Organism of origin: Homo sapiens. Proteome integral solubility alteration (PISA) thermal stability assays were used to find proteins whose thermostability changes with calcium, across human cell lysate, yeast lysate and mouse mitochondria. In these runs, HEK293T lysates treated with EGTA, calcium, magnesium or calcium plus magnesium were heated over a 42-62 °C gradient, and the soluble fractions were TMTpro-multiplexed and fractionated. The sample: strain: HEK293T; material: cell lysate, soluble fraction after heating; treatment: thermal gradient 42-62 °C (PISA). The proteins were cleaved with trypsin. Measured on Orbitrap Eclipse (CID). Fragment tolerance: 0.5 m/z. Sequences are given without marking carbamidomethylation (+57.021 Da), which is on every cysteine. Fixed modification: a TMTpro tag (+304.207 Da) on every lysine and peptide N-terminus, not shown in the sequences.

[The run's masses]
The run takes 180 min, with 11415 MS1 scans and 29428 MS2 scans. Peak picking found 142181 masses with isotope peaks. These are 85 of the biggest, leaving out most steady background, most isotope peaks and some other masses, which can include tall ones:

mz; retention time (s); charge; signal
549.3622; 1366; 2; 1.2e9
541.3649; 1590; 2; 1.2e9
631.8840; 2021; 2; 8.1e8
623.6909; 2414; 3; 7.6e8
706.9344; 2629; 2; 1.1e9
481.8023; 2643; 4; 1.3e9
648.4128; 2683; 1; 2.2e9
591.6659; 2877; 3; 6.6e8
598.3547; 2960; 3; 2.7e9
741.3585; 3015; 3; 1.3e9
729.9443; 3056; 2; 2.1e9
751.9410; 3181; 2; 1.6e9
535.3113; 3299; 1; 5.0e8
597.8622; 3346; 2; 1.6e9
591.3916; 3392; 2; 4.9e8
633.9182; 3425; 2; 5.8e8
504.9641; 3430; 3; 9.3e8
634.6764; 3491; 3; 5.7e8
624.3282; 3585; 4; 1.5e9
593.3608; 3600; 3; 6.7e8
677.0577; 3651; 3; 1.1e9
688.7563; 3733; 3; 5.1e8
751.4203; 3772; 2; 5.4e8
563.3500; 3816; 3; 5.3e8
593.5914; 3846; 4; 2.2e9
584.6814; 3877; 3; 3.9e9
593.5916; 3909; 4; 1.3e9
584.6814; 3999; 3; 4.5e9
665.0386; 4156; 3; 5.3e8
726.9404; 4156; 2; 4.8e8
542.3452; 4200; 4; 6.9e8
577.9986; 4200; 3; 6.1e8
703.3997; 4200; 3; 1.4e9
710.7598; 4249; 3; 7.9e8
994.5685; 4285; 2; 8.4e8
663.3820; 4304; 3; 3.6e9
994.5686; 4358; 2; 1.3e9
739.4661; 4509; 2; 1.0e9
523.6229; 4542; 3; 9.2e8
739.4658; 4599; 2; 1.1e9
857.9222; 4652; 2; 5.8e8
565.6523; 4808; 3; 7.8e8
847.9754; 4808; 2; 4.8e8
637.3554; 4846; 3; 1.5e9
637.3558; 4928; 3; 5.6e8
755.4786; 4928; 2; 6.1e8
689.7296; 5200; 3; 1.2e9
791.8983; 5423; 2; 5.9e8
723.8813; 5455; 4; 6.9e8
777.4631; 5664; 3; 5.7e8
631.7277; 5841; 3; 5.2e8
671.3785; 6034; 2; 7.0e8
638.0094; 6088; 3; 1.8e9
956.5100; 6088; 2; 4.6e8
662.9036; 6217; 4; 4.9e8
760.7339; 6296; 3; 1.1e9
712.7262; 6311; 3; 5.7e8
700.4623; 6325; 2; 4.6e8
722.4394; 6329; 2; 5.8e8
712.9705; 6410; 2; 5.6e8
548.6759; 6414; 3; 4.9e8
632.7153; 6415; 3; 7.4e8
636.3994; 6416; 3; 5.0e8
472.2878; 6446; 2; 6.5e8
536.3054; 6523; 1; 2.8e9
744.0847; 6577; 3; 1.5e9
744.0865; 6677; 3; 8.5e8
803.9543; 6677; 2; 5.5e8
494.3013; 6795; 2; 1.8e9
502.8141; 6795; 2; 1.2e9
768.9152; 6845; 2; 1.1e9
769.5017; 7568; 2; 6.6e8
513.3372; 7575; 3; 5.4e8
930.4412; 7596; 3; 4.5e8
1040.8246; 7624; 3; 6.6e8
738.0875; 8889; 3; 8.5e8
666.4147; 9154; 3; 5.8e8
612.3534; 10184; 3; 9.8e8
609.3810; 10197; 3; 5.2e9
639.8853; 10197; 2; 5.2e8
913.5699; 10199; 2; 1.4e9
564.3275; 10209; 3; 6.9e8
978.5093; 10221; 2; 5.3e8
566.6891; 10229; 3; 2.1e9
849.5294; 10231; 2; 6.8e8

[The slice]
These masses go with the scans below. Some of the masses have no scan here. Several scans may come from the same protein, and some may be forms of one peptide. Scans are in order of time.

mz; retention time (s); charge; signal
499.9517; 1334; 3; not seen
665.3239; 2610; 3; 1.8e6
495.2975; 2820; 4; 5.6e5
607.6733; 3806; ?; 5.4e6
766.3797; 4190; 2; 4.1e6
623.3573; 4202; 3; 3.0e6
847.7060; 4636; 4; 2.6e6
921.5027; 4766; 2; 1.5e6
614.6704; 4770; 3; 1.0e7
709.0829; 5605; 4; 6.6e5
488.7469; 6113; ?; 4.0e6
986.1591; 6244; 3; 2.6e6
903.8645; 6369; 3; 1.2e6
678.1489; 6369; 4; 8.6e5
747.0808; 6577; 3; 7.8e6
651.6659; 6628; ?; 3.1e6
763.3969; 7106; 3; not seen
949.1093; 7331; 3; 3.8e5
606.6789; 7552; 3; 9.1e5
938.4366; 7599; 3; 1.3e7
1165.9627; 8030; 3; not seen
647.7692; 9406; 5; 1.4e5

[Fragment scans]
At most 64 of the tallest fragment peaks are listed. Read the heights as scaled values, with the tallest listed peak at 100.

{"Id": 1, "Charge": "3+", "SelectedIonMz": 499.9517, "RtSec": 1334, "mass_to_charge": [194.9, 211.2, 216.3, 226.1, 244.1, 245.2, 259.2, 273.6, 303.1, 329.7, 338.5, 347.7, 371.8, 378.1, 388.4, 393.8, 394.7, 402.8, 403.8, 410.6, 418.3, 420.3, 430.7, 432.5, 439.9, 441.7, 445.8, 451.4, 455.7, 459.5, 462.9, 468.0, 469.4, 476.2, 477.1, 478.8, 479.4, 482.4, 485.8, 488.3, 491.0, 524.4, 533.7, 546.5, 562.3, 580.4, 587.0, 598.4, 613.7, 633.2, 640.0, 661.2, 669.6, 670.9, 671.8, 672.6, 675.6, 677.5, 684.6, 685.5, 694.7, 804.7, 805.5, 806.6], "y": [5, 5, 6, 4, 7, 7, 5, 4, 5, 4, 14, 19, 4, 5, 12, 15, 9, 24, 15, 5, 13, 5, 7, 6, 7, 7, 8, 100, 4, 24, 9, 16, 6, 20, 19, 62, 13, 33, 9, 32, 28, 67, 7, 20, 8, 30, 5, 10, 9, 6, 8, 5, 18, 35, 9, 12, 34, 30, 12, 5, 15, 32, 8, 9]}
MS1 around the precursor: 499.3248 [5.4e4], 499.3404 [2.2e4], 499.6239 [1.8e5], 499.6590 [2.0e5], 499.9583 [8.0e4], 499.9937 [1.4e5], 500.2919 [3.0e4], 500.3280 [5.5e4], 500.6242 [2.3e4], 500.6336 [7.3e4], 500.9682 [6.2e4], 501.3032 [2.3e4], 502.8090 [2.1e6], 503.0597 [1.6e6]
Best candidate: LQEENEK [highly likely]
From: Leucine zipper transcription factor-like protein 1 (LZTFL1, Q9NQ48) (or a close relative)
Interpreted peaks: 402.8 [b(4)(2+)] | 418.3 [b(1)] | 451.4 [y(1)] | 524.4 [b(6)(2+)] | 546.5 [b(2)] | 580.4 [y(2)] | 675.6 [b(3)] | 677.5 [y(3)-17] | 804.7 [b(4)]

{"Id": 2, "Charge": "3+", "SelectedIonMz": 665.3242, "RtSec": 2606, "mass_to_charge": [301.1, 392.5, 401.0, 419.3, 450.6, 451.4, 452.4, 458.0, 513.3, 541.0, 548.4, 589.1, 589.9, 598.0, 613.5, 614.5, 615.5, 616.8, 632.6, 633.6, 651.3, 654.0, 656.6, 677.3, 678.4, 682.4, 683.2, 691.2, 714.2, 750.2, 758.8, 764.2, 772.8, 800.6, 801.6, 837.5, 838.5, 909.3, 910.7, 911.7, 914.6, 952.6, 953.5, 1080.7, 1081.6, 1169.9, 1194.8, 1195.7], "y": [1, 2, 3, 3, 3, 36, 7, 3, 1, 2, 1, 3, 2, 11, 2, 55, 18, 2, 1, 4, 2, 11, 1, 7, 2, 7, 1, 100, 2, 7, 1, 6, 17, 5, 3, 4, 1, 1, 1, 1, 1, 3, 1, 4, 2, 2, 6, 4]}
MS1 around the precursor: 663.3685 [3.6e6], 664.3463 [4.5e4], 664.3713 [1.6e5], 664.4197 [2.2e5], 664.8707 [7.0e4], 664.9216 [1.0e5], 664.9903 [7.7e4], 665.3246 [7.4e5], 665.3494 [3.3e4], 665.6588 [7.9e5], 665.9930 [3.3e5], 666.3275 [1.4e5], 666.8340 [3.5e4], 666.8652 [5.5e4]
Best candidate: NEECDQNWYK [almost certain]
From: Growth factor receptor-bound protein 2 (GRB2, P62993)
Interpreted peaks: 401.0 [y(3)(2+)] | 451.4 [y(1)] | 452.4 [y(1)+i] | 458.0 [y(4)(2+)] | 589.1 [b(7)-18(2+)] | 598.0 [b(7)(2+)] | 614.5 [y(2)] | 615.5 [y(2)+i] | 677.3 [b(3)] | 678.4 [b(3)+i] | 691.2 [b(8)(2+)] | 772.8 [b(9)(2+)] | 800.6 [y(3)] | 801.6 [y(3)+i] | 837.5 [b(4)] | 838.5 [b(4)+i] | 952.6 [b(5)] | 953.5 [b(5)+i] | 1080.7 [b(6)] | 1081.6 [b(6)+i] | 1194.8 [b(7)] | 1195.7 [b(7)+i]

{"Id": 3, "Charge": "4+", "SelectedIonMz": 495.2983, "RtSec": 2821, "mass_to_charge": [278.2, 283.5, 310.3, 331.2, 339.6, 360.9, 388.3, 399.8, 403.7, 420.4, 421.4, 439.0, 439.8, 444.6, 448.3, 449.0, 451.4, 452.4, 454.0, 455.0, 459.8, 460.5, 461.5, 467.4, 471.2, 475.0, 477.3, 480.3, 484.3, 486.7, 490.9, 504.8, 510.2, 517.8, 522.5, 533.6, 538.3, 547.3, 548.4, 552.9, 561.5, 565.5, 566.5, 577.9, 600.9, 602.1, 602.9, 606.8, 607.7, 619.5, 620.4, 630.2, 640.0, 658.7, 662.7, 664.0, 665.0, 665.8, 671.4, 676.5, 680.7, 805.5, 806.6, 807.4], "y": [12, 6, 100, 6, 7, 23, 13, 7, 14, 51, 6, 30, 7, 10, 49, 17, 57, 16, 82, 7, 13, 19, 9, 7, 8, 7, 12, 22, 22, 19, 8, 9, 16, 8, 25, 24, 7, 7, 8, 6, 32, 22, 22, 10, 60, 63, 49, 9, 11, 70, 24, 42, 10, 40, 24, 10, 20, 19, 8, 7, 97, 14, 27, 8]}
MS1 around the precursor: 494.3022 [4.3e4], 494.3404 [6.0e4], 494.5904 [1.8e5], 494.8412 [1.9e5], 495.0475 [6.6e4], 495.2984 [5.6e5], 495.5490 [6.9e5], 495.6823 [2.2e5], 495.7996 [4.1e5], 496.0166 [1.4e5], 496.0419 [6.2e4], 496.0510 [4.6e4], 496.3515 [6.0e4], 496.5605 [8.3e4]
Best candidate: RVYGDIIHTPAK [almost certain]
From: Succinate-semialdehyde dehydrogenase, mitochondrial (ALDH5A1, P51649)
Interpreted peaks: 310.3 [y(3)(2+)] | 360.9 [y(4)(2+)] | 420.4 [b(8)(3+)] | 448.3 [b(5)(2+)] | 451.4 [y(1)] | 452.4 [y(1)+i] | 454.0 [b(9)(3+)] | 504.8 [b(6)(2+)] | 522.5 [y(2)] | 561.5 [b(7)(2+)] | 619.5 [y(3)] | 620.4 [y(3)+i] | 630.2 [b(8)(2+)] | 680.7 [b(9)(2+)]

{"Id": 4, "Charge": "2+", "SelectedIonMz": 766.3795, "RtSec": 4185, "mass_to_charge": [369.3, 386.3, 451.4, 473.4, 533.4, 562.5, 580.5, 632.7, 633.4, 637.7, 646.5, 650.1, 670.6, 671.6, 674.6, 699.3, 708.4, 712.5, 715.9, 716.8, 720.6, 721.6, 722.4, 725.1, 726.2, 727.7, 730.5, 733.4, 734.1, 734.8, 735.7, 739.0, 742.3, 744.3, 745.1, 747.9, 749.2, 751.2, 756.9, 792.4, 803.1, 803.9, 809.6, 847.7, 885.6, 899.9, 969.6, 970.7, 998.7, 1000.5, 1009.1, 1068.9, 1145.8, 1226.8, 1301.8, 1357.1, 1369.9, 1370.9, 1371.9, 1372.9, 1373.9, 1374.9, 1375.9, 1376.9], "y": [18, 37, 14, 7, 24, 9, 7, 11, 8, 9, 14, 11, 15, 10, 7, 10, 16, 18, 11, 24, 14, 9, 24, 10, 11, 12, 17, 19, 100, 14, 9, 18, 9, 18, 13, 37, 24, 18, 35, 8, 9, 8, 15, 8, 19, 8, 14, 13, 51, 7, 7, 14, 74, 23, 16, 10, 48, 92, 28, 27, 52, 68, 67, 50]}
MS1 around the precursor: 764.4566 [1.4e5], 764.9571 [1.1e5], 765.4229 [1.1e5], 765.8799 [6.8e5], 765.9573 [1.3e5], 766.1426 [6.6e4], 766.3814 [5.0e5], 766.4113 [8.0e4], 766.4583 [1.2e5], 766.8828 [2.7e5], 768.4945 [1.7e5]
Best candidate: unassigned

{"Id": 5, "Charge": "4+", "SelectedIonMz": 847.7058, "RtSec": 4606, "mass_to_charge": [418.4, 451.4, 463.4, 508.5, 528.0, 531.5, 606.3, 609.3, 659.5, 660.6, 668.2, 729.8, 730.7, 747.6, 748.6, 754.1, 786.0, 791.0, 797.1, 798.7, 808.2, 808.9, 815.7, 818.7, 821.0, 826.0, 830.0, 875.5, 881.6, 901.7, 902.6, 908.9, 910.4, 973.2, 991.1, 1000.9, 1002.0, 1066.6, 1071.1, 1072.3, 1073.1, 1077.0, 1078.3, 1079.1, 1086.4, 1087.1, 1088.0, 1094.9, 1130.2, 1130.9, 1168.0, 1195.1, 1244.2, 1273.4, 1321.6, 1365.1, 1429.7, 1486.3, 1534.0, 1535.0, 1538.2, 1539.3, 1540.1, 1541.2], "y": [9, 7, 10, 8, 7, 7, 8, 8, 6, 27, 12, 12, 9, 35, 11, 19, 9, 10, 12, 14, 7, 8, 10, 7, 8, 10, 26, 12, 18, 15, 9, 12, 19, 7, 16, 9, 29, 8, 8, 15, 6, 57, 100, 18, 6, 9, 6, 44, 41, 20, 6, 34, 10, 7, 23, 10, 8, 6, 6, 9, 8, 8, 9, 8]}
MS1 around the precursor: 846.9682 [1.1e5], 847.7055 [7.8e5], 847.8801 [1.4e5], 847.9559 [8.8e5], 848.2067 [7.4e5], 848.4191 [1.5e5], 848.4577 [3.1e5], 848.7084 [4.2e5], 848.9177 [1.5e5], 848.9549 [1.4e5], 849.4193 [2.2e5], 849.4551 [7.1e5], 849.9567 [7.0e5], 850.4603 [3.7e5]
Best candidate: LLESPGVEAGEGEAEKEEAGAQGRPLR [almost certain]
From: Phostensin (PPP1R18, Q6NYC8)
Interpreted peaks: 418.4 [b(1)] | 451.4 [b(6)(2+)] | 463.4 [y(9)(2+)] | 528.0 [y(10)(2+)] | 531.5 [b(2)] | 606.3 [y(14)(3+)] | 660.6 [b(3)] | 668.2 [y(16)(3+)] | 747.6 [b(4)] | 748.6 [b(4)+i] | 754.1 [y(19)(3+)] | 797.1 [y(20)(3+)] | 808.9 [y(12)(2+)] | 830.0 [y(21)(3+)] | 881.6 [y(23)(3+)] | 901.7 [b(6)] | 902.6 [b(6)+i] | 908.9 [y(14)(2+)] | 910.4 [y(24)(3+)] | 973.2 [y(15)(2+)] | 991.1 [y(26)(3+)] | 1000.9 [b(7)] | 1002.0 [y(16)(2+) or b(24)(3+)] | 1072.3 [b(26)(3+)] | 1094.9 [y(18)(2+)] | 1130.2 [y(19)(2+)] | 1168.0 [b(17)(2+)] | 1244.2 [y(21)(2+)] | 1321.6 [y(23)(2+)] | 1365.1 [y(24)(2+)] | 1429.7 [y(25)(2+)]

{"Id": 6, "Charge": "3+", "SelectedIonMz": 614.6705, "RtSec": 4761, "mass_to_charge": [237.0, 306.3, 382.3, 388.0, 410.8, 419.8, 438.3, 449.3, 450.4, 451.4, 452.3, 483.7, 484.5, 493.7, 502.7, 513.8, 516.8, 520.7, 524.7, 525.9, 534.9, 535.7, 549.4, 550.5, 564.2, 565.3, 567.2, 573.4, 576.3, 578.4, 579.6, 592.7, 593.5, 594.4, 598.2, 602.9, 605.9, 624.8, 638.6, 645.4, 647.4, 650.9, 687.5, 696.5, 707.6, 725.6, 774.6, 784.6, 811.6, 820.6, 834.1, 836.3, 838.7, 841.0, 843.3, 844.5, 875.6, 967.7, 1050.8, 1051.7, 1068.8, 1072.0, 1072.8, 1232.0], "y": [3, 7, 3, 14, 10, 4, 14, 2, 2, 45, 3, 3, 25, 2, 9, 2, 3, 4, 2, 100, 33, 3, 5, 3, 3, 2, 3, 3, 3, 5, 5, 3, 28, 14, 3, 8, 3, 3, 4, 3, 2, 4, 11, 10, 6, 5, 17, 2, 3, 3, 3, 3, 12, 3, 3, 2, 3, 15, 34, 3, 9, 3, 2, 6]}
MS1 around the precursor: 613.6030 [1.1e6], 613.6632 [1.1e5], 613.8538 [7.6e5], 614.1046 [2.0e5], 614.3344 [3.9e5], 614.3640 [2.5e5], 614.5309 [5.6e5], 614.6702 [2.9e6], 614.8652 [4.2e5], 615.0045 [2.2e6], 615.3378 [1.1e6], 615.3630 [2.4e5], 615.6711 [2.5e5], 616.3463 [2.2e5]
Best candidate: VYASLETYCK [almost certain]
From: Retinoic acid receptor RXR-beta (RXRB, P28702)
Interpreted peaks: 388.0 [y(3)(2+)] | 410.8 [b(5)-18(2+)] | 438.3 [y(4)(2+)] | 451.4 [y(1)] | 452.3 [y(1)+i] | 484.5 [b(6)(2+)] | 502.7 [y(5)(2+)] | 525.9 [b(7)-18(2+)] | 534.9 [b(7)(2+)] | 593.5 [y(2)-18] | 594.4 [y(2)-18+i] | 602.9 [y(7)(2+)] | 687.5 [b(9)-18(2+)] | 696.5 [b(9)(2+)] | 707.6 [b(4)-18] | 725.6 [b(4)] | 774.6 [y(3)] | 838.7 [b(5)] | 875.6 [y(4)] | 967.7 [b(6)] | 1050.8 [b(7)-18] | 1051.7 [b(7)-18+i] | 1068.8 [b(7)]

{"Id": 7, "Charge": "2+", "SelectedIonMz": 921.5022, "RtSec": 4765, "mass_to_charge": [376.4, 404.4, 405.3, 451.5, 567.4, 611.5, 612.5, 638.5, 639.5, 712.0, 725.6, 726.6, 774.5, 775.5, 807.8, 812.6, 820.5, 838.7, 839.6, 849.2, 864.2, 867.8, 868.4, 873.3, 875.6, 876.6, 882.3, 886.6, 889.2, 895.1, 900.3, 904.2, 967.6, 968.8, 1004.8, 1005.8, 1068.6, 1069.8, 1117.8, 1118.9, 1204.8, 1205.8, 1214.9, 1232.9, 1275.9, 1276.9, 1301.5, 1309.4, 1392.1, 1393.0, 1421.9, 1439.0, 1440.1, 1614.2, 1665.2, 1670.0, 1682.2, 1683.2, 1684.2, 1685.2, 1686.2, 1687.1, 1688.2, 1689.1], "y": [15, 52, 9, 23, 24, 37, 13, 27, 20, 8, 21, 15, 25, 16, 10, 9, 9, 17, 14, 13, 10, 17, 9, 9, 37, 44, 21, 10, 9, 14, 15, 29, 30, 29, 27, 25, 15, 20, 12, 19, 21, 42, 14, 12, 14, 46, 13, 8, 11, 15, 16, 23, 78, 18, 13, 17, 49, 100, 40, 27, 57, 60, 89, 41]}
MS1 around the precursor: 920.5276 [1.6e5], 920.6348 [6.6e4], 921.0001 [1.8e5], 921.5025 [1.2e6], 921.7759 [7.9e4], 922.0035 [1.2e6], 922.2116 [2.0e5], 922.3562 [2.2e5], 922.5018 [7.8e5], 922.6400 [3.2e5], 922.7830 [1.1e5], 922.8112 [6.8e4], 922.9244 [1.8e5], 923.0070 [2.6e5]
Same neutral mass as scan 6, in a different charge state and at about the same time. The peaks in common include scan 6's b(4), b(5), b(6), y(1), y(3) and y(4).
Best candidate: VYASLETYCK [almost certain]
From: Retinoic acid receptor RXR-beta (RXRB, P28702)
Interpreted peaks: 376.4 [a(1)] | 404.4 [b(1)] | 405.3 [b(1)+i] | 451.5 [y(1)] | 567.4 [b(2)] | 611.5 [y(2)] | 612.5 [y(2)+i] | 638.5 [b(3)] | 725.6 [b(4)] | 774.5 [y(3)] | 820.5 [b(5)-18] | 838.7 [b(5)] | 875.6 [y(4)] | 967.6 [b(6)] | 1004.8 [y(5)] | 1117.8 [y(6)] | 1204.8 [y(7)] | 1275.9 [y(8)]

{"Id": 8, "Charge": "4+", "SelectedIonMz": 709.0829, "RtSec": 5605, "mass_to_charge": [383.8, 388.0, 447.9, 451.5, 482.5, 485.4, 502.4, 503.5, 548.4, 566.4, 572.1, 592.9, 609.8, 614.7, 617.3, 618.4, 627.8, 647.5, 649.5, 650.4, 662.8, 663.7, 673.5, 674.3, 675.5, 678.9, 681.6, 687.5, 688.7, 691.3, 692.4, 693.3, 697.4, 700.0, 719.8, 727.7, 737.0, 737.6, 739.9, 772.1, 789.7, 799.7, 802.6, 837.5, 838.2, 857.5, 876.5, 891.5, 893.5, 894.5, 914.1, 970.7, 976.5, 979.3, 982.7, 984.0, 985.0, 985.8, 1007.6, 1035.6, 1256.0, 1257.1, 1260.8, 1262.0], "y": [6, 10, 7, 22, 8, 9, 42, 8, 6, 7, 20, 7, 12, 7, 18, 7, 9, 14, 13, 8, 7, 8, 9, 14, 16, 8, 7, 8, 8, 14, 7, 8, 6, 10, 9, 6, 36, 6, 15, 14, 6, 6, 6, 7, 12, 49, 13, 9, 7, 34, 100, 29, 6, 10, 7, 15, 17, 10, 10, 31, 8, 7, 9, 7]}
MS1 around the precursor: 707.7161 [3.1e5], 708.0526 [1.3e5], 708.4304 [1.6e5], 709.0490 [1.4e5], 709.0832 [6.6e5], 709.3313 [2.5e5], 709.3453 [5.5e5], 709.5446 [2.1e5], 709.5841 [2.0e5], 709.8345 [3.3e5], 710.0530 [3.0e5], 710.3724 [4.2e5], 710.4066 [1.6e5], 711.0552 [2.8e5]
Best candidate: LQEVPHEGPM(ox)CDLLW(kyn)SDPDDR [highly likely]
From: Serine/threonine-protein phosphatase 2A catalytic subunit alpha isoform (PPP2CA, P67775) (or a close relative)
Interpreted peaks: 447.9 [y(7)(2+)] | 502.4 [y(4)] | 503.5 [y(4)+i] | 617.3 [y(5)] | 647.5 [a(3)] | 675.5 [b(3)] | 687.5 [y(17)(3+) or y(6)-17] | 719.8 [b(10)(2+)] | 772.1 [y(12)(2+)] | 857.5 [b(12)(2+)] | 876.5 [y(7)-18] | 894.5 [y(7)] | 970.7 [b(14)(2+)] | 1007.6 [y(8)]

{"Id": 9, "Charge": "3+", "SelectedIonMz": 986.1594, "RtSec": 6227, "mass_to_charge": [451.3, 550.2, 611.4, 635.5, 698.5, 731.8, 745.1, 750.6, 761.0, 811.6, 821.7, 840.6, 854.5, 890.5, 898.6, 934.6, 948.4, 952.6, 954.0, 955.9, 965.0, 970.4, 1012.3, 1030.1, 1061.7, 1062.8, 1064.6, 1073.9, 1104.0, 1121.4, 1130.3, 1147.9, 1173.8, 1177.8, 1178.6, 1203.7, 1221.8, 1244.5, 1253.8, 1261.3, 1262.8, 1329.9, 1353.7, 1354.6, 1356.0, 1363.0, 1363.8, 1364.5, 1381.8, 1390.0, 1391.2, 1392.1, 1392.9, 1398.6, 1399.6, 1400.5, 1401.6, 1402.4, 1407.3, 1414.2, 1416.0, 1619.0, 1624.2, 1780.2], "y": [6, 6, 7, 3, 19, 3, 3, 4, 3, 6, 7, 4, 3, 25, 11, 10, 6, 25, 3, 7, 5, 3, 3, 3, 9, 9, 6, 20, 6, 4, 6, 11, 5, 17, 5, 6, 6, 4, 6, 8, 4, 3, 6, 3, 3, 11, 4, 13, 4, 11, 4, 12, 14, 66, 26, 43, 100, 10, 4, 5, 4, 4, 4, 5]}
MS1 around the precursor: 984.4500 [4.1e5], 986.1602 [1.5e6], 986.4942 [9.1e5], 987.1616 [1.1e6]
Best candidate: MNLSAIQDREICCYSISCK [almost certain]
From: ADP-ribosylation factor-like protein 8A (ARL8A, Q96BM9) (or a close relative)
Interpreted peaks: 611.4 [y(2)] | 635.5 [a(3)] | 698.5 [y(3)] | 750.6 [b(4)] | 811.6 [y(4)] | 821.7 [b(5)] | 890.5 [y(11)(2+)] | 898.6 [y(5)] | 934.6 [b(6)] | 1012.3 [y(13)(2+)] | 1030.1 [b(14)(2+)] | 1061.7 [y(6)] | 1062.8 [b(7)] | 1064.6 [b(15)-18(2+)] | 1073.9 [b(15)(2+)] | 1130.3 [b(16)(2+)] | 1147.9 [y(16)(2+)] | 1173.8 [b(17)(2+)] | 1177.8 [b(8)] | 1178.6 [b(8)+i] | 1203.7 [y(7)-18] | 1221.8 [y(7)] | 1253.8 [b(18)(2+)] | 1261.3 [y(18)(2+)] | 1381.8 [y(8)]

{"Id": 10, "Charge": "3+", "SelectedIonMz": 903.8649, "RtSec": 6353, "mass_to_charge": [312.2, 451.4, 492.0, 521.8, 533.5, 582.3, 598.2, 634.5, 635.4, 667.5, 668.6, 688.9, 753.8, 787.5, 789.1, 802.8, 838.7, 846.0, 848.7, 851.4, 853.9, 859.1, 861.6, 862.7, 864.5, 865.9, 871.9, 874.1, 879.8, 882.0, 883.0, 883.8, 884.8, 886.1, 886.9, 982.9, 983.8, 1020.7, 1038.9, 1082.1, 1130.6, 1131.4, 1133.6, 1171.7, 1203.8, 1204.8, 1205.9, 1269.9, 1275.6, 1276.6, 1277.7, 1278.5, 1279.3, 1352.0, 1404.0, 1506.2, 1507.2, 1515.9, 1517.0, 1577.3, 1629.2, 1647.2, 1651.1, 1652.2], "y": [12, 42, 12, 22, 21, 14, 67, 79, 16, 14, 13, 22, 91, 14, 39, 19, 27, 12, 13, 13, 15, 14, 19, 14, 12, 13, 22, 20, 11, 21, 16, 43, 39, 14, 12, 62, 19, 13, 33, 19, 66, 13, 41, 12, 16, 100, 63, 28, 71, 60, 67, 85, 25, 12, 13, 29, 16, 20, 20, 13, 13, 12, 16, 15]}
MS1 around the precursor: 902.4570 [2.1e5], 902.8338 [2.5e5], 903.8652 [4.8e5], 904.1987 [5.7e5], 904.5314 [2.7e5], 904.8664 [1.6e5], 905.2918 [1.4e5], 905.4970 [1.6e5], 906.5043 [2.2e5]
Best candidate: NNTPECLAPVDLVVKK [almost certain]
From: Abasic site processing protein HMCES (HMCES, Q96FZ2)
Interpreted peaks: 451.4 [y(1)] | 492.0 [y(3)(2+)] | 533.5 [b(2)] | 598.2 [y(5)(2+)] | 634.5 [b(3)] | 635.4 [b(3)+i] | 753.8 [y(8)(2+)] | 789.1 [y(9)(2+)] | 846.0 [y(10)(2+)] | 864.5 [b(13)(2+)] | 865.9 [y(2)-18] | 883.8 [y(2)] | 982.9 [y(3)] | 983.8 [y(3)+i] | 1020.7 [b(6)] | 1038.9 [y(13)(2+)] | 1082.1 [y(4)] | 1133.6 [b(7)] | 1204.8 [b(8)] | 1205.9 [b(8)+i] | 1506.2 [y(8)] | 1507.2 [y(8)+i] | 1515.9 [b(11)] | 1517.0 [b(11)+i] | 1577.3 [y(9)] | 1629.2 [b(12)]

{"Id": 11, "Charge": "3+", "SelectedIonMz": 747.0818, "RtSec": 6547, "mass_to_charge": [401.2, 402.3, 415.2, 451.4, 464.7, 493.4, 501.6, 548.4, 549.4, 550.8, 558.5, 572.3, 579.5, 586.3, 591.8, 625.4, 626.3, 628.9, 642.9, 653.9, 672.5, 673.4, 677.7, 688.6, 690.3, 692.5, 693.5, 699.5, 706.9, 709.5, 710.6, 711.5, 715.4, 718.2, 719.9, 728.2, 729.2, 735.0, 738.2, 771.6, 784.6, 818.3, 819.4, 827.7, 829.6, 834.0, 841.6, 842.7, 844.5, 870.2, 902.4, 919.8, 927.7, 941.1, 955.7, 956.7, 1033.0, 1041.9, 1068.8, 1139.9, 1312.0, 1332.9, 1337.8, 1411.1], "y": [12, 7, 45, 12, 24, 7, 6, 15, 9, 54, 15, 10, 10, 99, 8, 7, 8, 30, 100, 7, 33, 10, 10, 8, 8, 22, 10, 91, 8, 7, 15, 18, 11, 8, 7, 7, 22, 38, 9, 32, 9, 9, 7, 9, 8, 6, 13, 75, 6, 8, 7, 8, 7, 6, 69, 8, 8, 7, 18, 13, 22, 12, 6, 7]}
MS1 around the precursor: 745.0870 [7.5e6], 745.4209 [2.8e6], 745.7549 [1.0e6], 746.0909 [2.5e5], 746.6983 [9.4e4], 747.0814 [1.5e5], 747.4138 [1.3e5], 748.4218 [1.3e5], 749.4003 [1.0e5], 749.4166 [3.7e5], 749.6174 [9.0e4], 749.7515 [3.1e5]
Best candidate: CGGLHVGDAILAVNGVNLR [almost certain]
From: Golgi-associated PDZ and coiled-coil motif-containing protein (GOPC, Q9HD26)
Interpreted peaks: 415.2 [b(5)(2+)] | 493.4 [b(7)(2+)] | 550.8 [b(8)(2+)] | 558.5 [y(5)] | 579.5 [b(3)] | 586.3 [b(9)(2+)] | 642.9 [b(10)(2+)] | 672.5 [y(6)] | 673.4 [y(6)+i] | 692.5 [b(4)] | 693.5 [b(4)+i] | 699.5 [b(11)(2+)] | 735.0 [b(12)(2+)] | 771.6 [y(7)] | 784.6 [b(13)(2+)] | 829.6 [b(5)] | 841.6 [b(14)(2+)] | 842.7 [y(8)] | 870.2 [b(15)(2+)] | 919.8 [b(16)(2+)] | 955.7 [y(9)] | 956.7 [y(9)+i] | 1068.8 [y(10)] | 1139.9 [y(11)] | 1312.0 [y(13)] | 1411.1 [y(14)]

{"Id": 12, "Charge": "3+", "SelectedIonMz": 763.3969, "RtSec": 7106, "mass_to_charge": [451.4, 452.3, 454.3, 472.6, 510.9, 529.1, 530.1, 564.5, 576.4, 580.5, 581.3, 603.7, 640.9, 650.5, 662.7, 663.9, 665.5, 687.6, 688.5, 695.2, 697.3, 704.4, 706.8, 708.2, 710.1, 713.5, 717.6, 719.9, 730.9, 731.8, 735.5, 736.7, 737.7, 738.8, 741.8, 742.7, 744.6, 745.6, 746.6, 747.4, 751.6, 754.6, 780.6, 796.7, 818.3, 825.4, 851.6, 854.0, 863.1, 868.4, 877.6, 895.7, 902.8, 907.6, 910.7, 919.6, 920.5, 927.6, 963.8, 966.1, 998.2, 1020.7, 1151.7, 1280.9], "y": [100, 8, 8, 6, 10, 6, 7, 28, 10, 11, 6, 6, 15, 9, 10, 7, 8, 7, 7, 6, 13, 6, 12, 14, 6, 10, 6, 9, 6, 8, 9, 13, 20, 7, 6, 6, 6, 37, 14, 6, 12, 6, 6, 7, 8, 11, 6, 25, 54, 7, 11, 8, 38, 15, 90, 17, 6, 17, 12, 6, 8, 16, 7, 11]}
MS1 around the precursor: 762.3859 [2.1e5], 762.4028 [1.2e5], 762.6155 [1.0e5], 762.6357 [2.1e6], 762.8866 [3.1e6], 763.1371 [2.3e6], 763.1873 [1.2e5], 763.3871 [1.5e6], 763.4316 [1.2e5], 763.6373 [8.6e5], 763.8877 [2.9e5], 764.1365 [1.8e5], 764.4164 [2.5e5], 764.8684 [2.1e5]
Best candidate: CGN(deam)QAAIMELDDTLK [more likely than not] / CGNQ(deam)AAIMELDDTLK [less likely]
From: Serine/threonine-protein phosphatase 2A catalytic subunit alpha isoform (PPP2CA, P67775) (or a close relative)
Interpreted peaks under the best match: 451.4 [y(1)] | 452.3 [y(1)+i] | 510.9 [b(7)(2+)] | 564.5 [y(2)] | 576.4 [b(8)(2+)] | 640.9 [b(9)(2+)] | 665.5 [y(3)] | 780.6 [y(4)] | 863.1 [b(13)(2+)] | 877.6 [y(5)-18] | 895.7 [y(5)] | 907.6 [b(6)] | 910.7 [b(14)-18(2+)] | 919.6 [b(14)(2+)] | 1020.7 [b(7)] | 1151.7 [b(8)] | 1280.9 [b(9)]

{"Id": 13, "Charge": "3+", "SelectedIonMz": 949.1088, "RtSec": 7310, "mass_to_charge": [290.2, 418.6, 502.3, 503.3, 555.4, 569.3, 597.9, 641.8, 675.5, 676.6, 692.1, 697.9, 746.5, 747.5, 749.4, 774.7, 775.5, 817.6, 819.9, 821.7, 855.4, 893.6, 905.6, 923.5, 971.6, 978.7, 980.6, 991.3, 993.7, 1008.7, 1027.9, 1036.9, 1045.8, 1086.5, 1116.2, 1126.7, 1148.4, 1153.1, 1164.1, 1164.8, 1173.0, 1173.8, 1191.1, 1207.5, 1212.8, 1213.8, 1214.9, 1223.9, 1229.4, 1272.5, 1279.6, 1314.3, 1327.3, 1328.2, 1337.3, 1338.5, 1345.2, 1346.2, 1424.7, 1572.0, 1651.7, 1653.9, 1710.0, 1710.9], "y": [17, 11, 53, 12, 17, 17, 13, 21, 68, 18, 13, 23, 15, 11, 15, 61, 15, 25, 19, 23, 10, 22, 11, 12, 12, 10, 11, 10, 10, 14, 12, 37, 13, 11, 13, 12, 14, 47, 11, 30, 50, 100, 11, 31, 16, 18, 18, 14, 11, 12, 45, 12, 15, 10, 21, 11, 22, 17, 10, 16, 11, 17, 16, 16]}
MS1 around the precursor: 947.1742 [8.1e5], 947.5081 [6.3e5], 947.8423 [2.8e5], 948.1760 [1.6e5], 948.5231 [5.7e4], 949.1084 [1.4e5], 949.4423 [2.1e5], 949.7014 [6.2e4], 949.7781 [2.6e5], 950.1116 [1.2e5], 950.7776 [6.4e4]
Best candidate: LQEVPHEGPMCDLLW(diox)SDPDDR [more likely than not] / LQEVPHEGPM(diox)CDLLWSDPDDR [less likely]
From: Serine/threonine-protein phosphatase 2A catalytic subunit alpha isoform (PPP2CA, P67775) (or a close relative)
Interpreted peaks under the best match: 290.2 [y(2)] | 502.3 [y(4)] | 503.3 [y(4)+i] | 569.3 [b(7)(2+)] | 597.9 [b(8)(2+)] | 675.5 [b(3)] | 676.6 [b(3)+i] | 746.5 [a(4)] | 774.7 [b(4)] | 775.5 [b(4)+i] | 817.6 [y(13)-18(2+)] | 980.6 [a(6)] | 1008.7 [b(6)] | 1036.9 [y(17)(2+)] | 1148.4 [y(9)] | 1173.0 [b(17)(2+)] | 1214.9 [y(20)(2+)] | 1327.3 [b(20)-18(2+)] | 1651.7 [y(13)]

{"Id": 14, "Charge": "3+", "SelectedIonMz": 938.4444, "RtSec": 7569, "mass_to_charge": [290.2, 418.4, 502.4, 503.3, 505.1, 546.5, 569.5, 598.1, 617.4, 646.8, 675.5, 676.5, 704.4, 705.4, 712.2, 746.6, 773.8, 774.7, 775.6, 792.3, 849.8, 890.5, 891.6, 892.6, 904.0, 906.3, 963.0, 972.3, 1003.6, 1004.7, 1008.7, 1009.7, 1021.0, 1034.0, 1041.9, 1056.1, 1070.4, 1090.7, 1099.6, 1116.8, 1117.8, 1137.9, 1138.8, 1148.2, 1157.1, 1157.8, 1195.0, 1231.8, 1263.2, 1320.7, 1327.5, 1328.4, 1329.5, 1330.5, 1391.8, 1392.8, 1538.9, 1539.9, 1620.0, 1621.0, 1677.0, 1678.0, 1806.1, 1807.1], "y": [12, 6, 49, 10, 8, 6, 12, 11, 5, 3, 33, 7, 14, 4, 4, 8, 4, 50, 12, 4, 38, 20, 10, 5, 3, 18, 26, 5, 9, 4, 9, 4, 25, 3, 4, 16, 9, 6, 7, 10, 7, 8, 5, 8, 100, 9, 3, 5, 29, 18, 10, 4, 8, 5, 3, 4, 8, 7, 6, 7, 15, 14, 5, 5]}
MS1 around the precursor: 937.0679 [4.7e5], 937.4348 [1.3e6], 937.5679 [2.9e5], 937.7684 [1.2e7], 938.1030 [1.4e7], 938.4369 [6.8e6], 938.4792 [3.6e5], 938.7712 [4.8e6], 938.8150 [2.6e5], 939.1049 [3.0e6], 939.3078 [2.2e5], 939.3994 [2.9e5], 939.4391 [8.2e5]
Compared with scan 8, this peptide measures about 19.99 Da lighter. Shared peaks include that scan's b(3), y(4) and y(5).
Best candidate: LQEVPHEGPMCDLLWSDPDDR [almost certain]
From: Serine/threonine-protein phosphatase 2A catalytic subunit alpha isoform (PPP2CA, P67775) (or a close relative)
Interpreted peaks: 290.2 [y(2)] | 418.4 [b(1)] | 502.4 [y(4)] | 503.3 [y(4)+i] | 505.1 [b(6)(2+)] | 546.5 [b(2)] | 569.5 [b(7)(2+)] | 598.1 [b(8)(2+)] | 617.4 [y(5)] | 675.5 [b(3)] | 676.5 [b(3)+i] | 704.4 [y(6)] | 705.4 [y(6)+i] | 712.2 [b(10)(2+)] | 746.6 [a(4)] | 774.7 [b(4)] | 775.6 [b(4)+i] | 792.3 [b(11)(2+)] | 849.8 [b(12)(2+)] | 890.5 [y(7)] | 891.6 [y(7)+i] | 906.3 [b(13)(2+)] | 963.0 [b(14)(2+) or y(16)-18(2+)] | 972.3 [y(16)(2+)] | 1003.6 [y(8)] | 1004.7 [y(8)+i] | 1008.7 [b(6)] | 1009.7 [b(6)+i] | 1070.4 [y(18)(2+)] | 1116.8 [y(9)] | 1117.8 [y(9)+i] | 1137.9 [b(7)] | 1138.8 [b(7)+i] | 1195.0 [b(8)] | 1231.8 [y(10)] | 1391.8 [y(11)] | 1620.0 [y(13)] | 1621.0 [y(13)+i] | 1677.0 [y(14)] | 1678.0 [y(14)+i]

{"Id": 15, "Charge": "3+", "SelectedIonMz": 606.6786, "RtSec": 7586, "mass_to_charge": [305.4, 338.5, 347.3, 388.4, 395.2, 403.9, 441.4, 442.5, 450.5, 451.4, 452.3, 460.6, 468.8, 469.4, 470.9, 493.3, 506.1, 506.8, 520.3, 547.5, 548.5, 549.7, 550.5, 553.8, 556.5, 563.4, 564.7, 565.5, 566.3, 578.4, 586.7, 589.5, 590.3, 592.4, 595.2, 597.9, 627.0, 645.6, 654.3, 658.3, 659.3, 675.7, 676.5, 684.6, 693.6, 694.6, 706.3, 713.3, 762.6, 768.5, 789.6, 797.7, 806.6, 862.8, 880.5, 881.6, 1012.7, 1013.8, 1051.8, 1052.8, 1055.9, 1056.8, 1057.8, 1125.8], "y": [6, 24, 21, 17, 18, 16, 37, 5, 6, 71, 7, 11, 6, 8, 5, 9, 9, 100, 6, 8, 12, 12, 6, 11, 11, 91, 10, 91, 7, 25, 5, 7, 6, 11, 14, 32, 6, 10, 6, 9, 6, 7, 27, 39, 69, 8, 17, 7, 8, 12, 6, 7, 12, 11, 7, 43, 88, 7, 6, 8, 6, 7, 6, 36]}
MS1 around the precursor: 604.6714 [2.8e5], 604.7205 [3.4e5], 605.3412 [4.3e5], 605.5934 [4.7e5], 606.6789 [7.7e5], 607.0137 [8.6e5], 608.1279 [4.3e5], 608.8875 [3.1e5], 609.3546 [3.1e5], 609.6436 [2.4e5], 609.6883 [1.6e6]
Best candidate: WYNLMIQNK [almost certain]
From: Succinate-semialdehyde dehydrogenase, mitochondrial (ALDH5A1, P51649)
Interpreted peaks: 347.3 [y(3)(2+)] | 403.9 [y(4)(2+)] | 441.4 [b(4)(2+)] | 451.4 [y(1)] | 452.3 [y(1)+i] | 469.4 [y(5)(2+)] | 506.8 [b(5)(2+)] | 547.5 [y(2)-18] | 548.5 [y(2)-17] | 563.4 [b(6)(2+)] | 565.5 [y(2)] | 566.3 [y(2)+i] | 676.5 [y(3)-17] | 684.6 [b(8)(2+)] | 693.6 [y(3)] | 694.6 [y(3)+i] | 768.5 [b(3)] | 789.6 [y(4)-17] | 806.6 [y(4)] | 881.6 [b(4)] | 1012.7 [b(5)] | 1013.8 [b(5)+i] | 1125.8 [b(6)]

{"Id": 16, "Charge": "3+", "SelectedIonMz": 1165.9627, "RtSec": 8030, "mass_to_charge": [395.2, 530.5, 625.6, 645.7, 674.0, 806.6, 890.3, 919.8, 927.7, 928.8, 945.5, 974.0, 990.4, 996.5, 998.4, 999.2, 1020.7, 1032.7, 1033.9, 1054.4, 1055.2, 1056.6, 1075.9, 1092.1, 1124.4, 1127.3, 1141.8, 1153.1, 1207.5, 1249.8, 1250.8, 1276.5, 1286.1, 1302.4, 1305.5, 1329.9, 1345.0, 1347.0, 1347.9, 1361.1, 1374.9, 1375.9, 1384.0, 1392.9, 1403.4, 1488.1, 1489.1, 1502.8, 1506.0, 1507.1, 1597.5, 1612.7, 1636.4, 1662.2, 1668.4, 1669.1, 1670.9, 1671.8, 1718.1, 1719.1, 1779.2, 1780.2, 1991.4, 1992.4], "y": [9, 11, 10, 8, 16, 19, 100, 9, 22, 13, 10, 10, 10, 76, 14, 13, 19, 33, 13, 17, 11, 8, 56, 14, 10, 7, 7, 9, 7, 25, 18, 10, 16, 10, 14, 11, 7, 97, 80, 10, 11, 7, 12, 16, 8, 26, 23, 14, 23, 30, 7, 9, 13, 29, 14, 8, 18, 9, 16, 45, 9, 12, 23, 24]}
Best candidate: SQGNDILCLSLPDKPPPQPQQWNVR [almost certain]
From: Condensin-2 complex subunit D3 (NCAPD3, P42695)
Interpreted peaks: 625.6 [y(10)(2+)] | 674.0 [y(11)(2+)] | 806.6 [b(5)] | 890.3 [y(12)(2+)] | 919.8 [b(6)] | 927.7 [y(7)] | 928.8 [y(7)+i] | 974.0 [y(22)(3+)] | 996.5 [y(14)(2+)] | 1032.7 [b(7)] | 1033.9 [b(7)+i] | 1075.9 [b(14)(2+)] | 1124.4 [b(15)(2+)] | 1153.1 [y(17)(2+)] | 1249.8 [y(10)] | 1250.8 [y(10)+i] | 1276.5 [b(18)-18(2+)] | 1329.9 [y(11)-17] | 1347.0 [y(11)] | 1347.9 [y(11)+i] | 1374.9 [b(10)-18] | 1392.9 [b(10)] | 1403.4 [y(21)(2+)] | 1506.0 [b(11)] | 1718.1 [b(13)] | 1779.2 [y(12)]

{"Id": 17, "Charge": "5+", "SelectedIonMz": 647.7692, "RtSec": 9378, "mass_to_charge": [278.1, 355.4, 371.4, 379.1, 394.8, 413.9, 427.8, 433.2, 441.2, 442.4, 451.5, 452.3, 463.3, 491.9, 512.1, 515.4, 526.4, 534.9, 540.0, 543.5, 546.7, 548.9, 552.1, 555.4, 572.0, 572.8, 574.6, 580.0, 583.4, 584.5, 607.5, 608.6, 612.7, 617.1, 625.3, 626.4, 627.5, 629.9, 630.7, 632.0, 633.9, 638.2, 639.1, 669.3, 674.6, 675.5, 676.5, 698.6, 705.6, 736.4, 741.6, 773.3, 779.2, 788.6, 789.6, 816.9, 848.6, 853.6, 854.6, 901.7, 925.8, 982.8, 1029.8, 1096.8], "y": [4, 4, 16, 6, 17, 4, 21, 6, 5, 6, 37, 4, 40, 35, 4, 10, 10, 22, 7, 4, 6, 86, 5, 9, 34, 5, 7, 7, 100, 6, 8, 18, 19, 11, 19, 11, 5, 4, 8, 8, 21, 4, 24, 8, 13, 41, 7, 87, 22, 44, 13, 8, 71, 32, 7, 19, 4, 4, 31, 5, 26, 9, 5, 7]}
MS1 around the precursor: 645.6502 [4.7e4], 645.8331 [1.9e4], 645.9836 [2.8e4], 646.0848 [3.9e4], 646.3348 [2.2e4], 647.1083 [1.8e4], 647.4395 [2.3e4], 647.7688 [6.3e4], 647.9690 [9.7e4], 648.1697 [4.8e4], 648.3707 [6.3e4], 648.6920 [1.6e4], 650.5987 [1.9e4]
Best candidate: QLEILQLAQAQGLDPPTHHFELK [almost certain]
From: Coiled-coil and C2 domain-containing protein 1B (CC2D1B, Q5T0F9)
Interpreted peaks: 394.8 [b(4)(2+)] | 433.2 [b(1)] | 451.5 [y(1)] | 452.3 [y(1)+i] | 515.4 [b(6)(2+)] | 572.0 [b(7)(2+)] | 608.6 [y(7)(2+) or y(13)(3+)] | 675.5 [b(3)] | 698.6 [y(16)(3+)] | 705.6 [y(9)(2+)] | 736.4 [y(17)(3+)] | 779.2 [y(18)(3+)] | 788.6 [b(4)] | 789.6 [b(4)+i] | 816.9 [y(19)(3+)] | 854.6 [y(20)(3+)] | 901.7 [b(5)] | 1029.8 [b(6)] | 1096.8 [y(6)-18]

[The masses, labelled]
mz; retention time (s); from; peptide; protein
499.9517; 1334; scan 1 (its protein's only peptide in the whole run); LQEENEK; LZTFL1 (or a close relative) (rests on one peptide)
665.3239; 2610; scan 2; NEECDQNWYK; GRB2
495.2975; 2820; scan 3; RVYGDIIHTPAK; ALDH5A1
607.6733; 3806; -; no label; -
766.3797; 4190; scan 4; no label; -
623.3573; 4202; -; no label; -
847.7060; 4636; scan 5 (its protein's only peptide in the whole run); LLESPGVEAGEGEAEKEEAGAQGRPLR; PPP1R18 (rests on one peptide)
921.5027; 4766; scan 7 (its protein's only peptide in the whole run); VYASLETYCK; RXRB (rests on one peptide)
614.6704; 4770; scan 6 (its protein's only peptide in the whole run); VYASLETYCK; RXRB (rests on one peptide)
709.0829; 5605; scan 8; LQEVPHEGPM(ox)CDLLW(kyn)SDPDDR; PPP2CA (or a close relative)
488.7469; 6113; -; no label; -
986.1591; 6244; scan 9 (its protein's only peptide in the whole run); MNLSAIQDREICCYSISCK; ARL8A (or a close relative) (rests on one peptide)
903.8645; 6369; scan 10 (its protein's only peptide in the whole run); NNTPECLAPVDLVVKK; HMCES (rests on one peptide)
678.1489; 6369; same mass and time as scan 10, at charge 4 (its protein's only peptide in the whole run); NNTPECLAPVDLVVKK; HMCES (rests on one peptide)
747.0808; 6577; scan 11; CGGLHVGDAILAVNGVNLR; GOPC
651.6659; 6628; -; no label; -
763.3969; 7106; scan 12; CGN(deam)QAAIMELDDTLK (site uncertain); PPP2CA (or a close relative)
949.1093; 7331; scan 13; LQEVPHEGPMCDLLW(diox)SDPDDR (site uncertain); PPP2CA (or a close relative)
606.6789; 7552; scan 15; WYNLMIQNK; ALDH5A1
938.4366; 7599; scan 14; LQEVPHEGPMCDLLWSDPDDR; PPP2CA (or a close relative)
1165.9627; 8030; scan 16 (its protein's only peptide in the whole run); SQGNDILCLSLPDKPPPQPQQWNVR; NCAPD3 (rests on one peptide)
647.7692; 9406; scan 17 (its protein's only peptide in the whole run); QLEILQLAQAQGLDPPTHHFELK; CC2D1B (rests on one peptide)

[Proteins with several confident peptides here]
- Scans 3 and 15: 2 peptides of Succinate-semialdehyde dehydrogenase, mitochondrial (ALDH5A1, P51649). These scans cover residues 127-135 and 173-184 of its 535 residues.
- Scans 8, 12, 13 and 14: 2 peptides of Serine/threonine-protein phosphatase 2A catalytic subunit alpha isoform (PPP2CA, P67775). These scans cover residues 186-206 and 269-283 of its 309 residues. Each could also come from a close relative.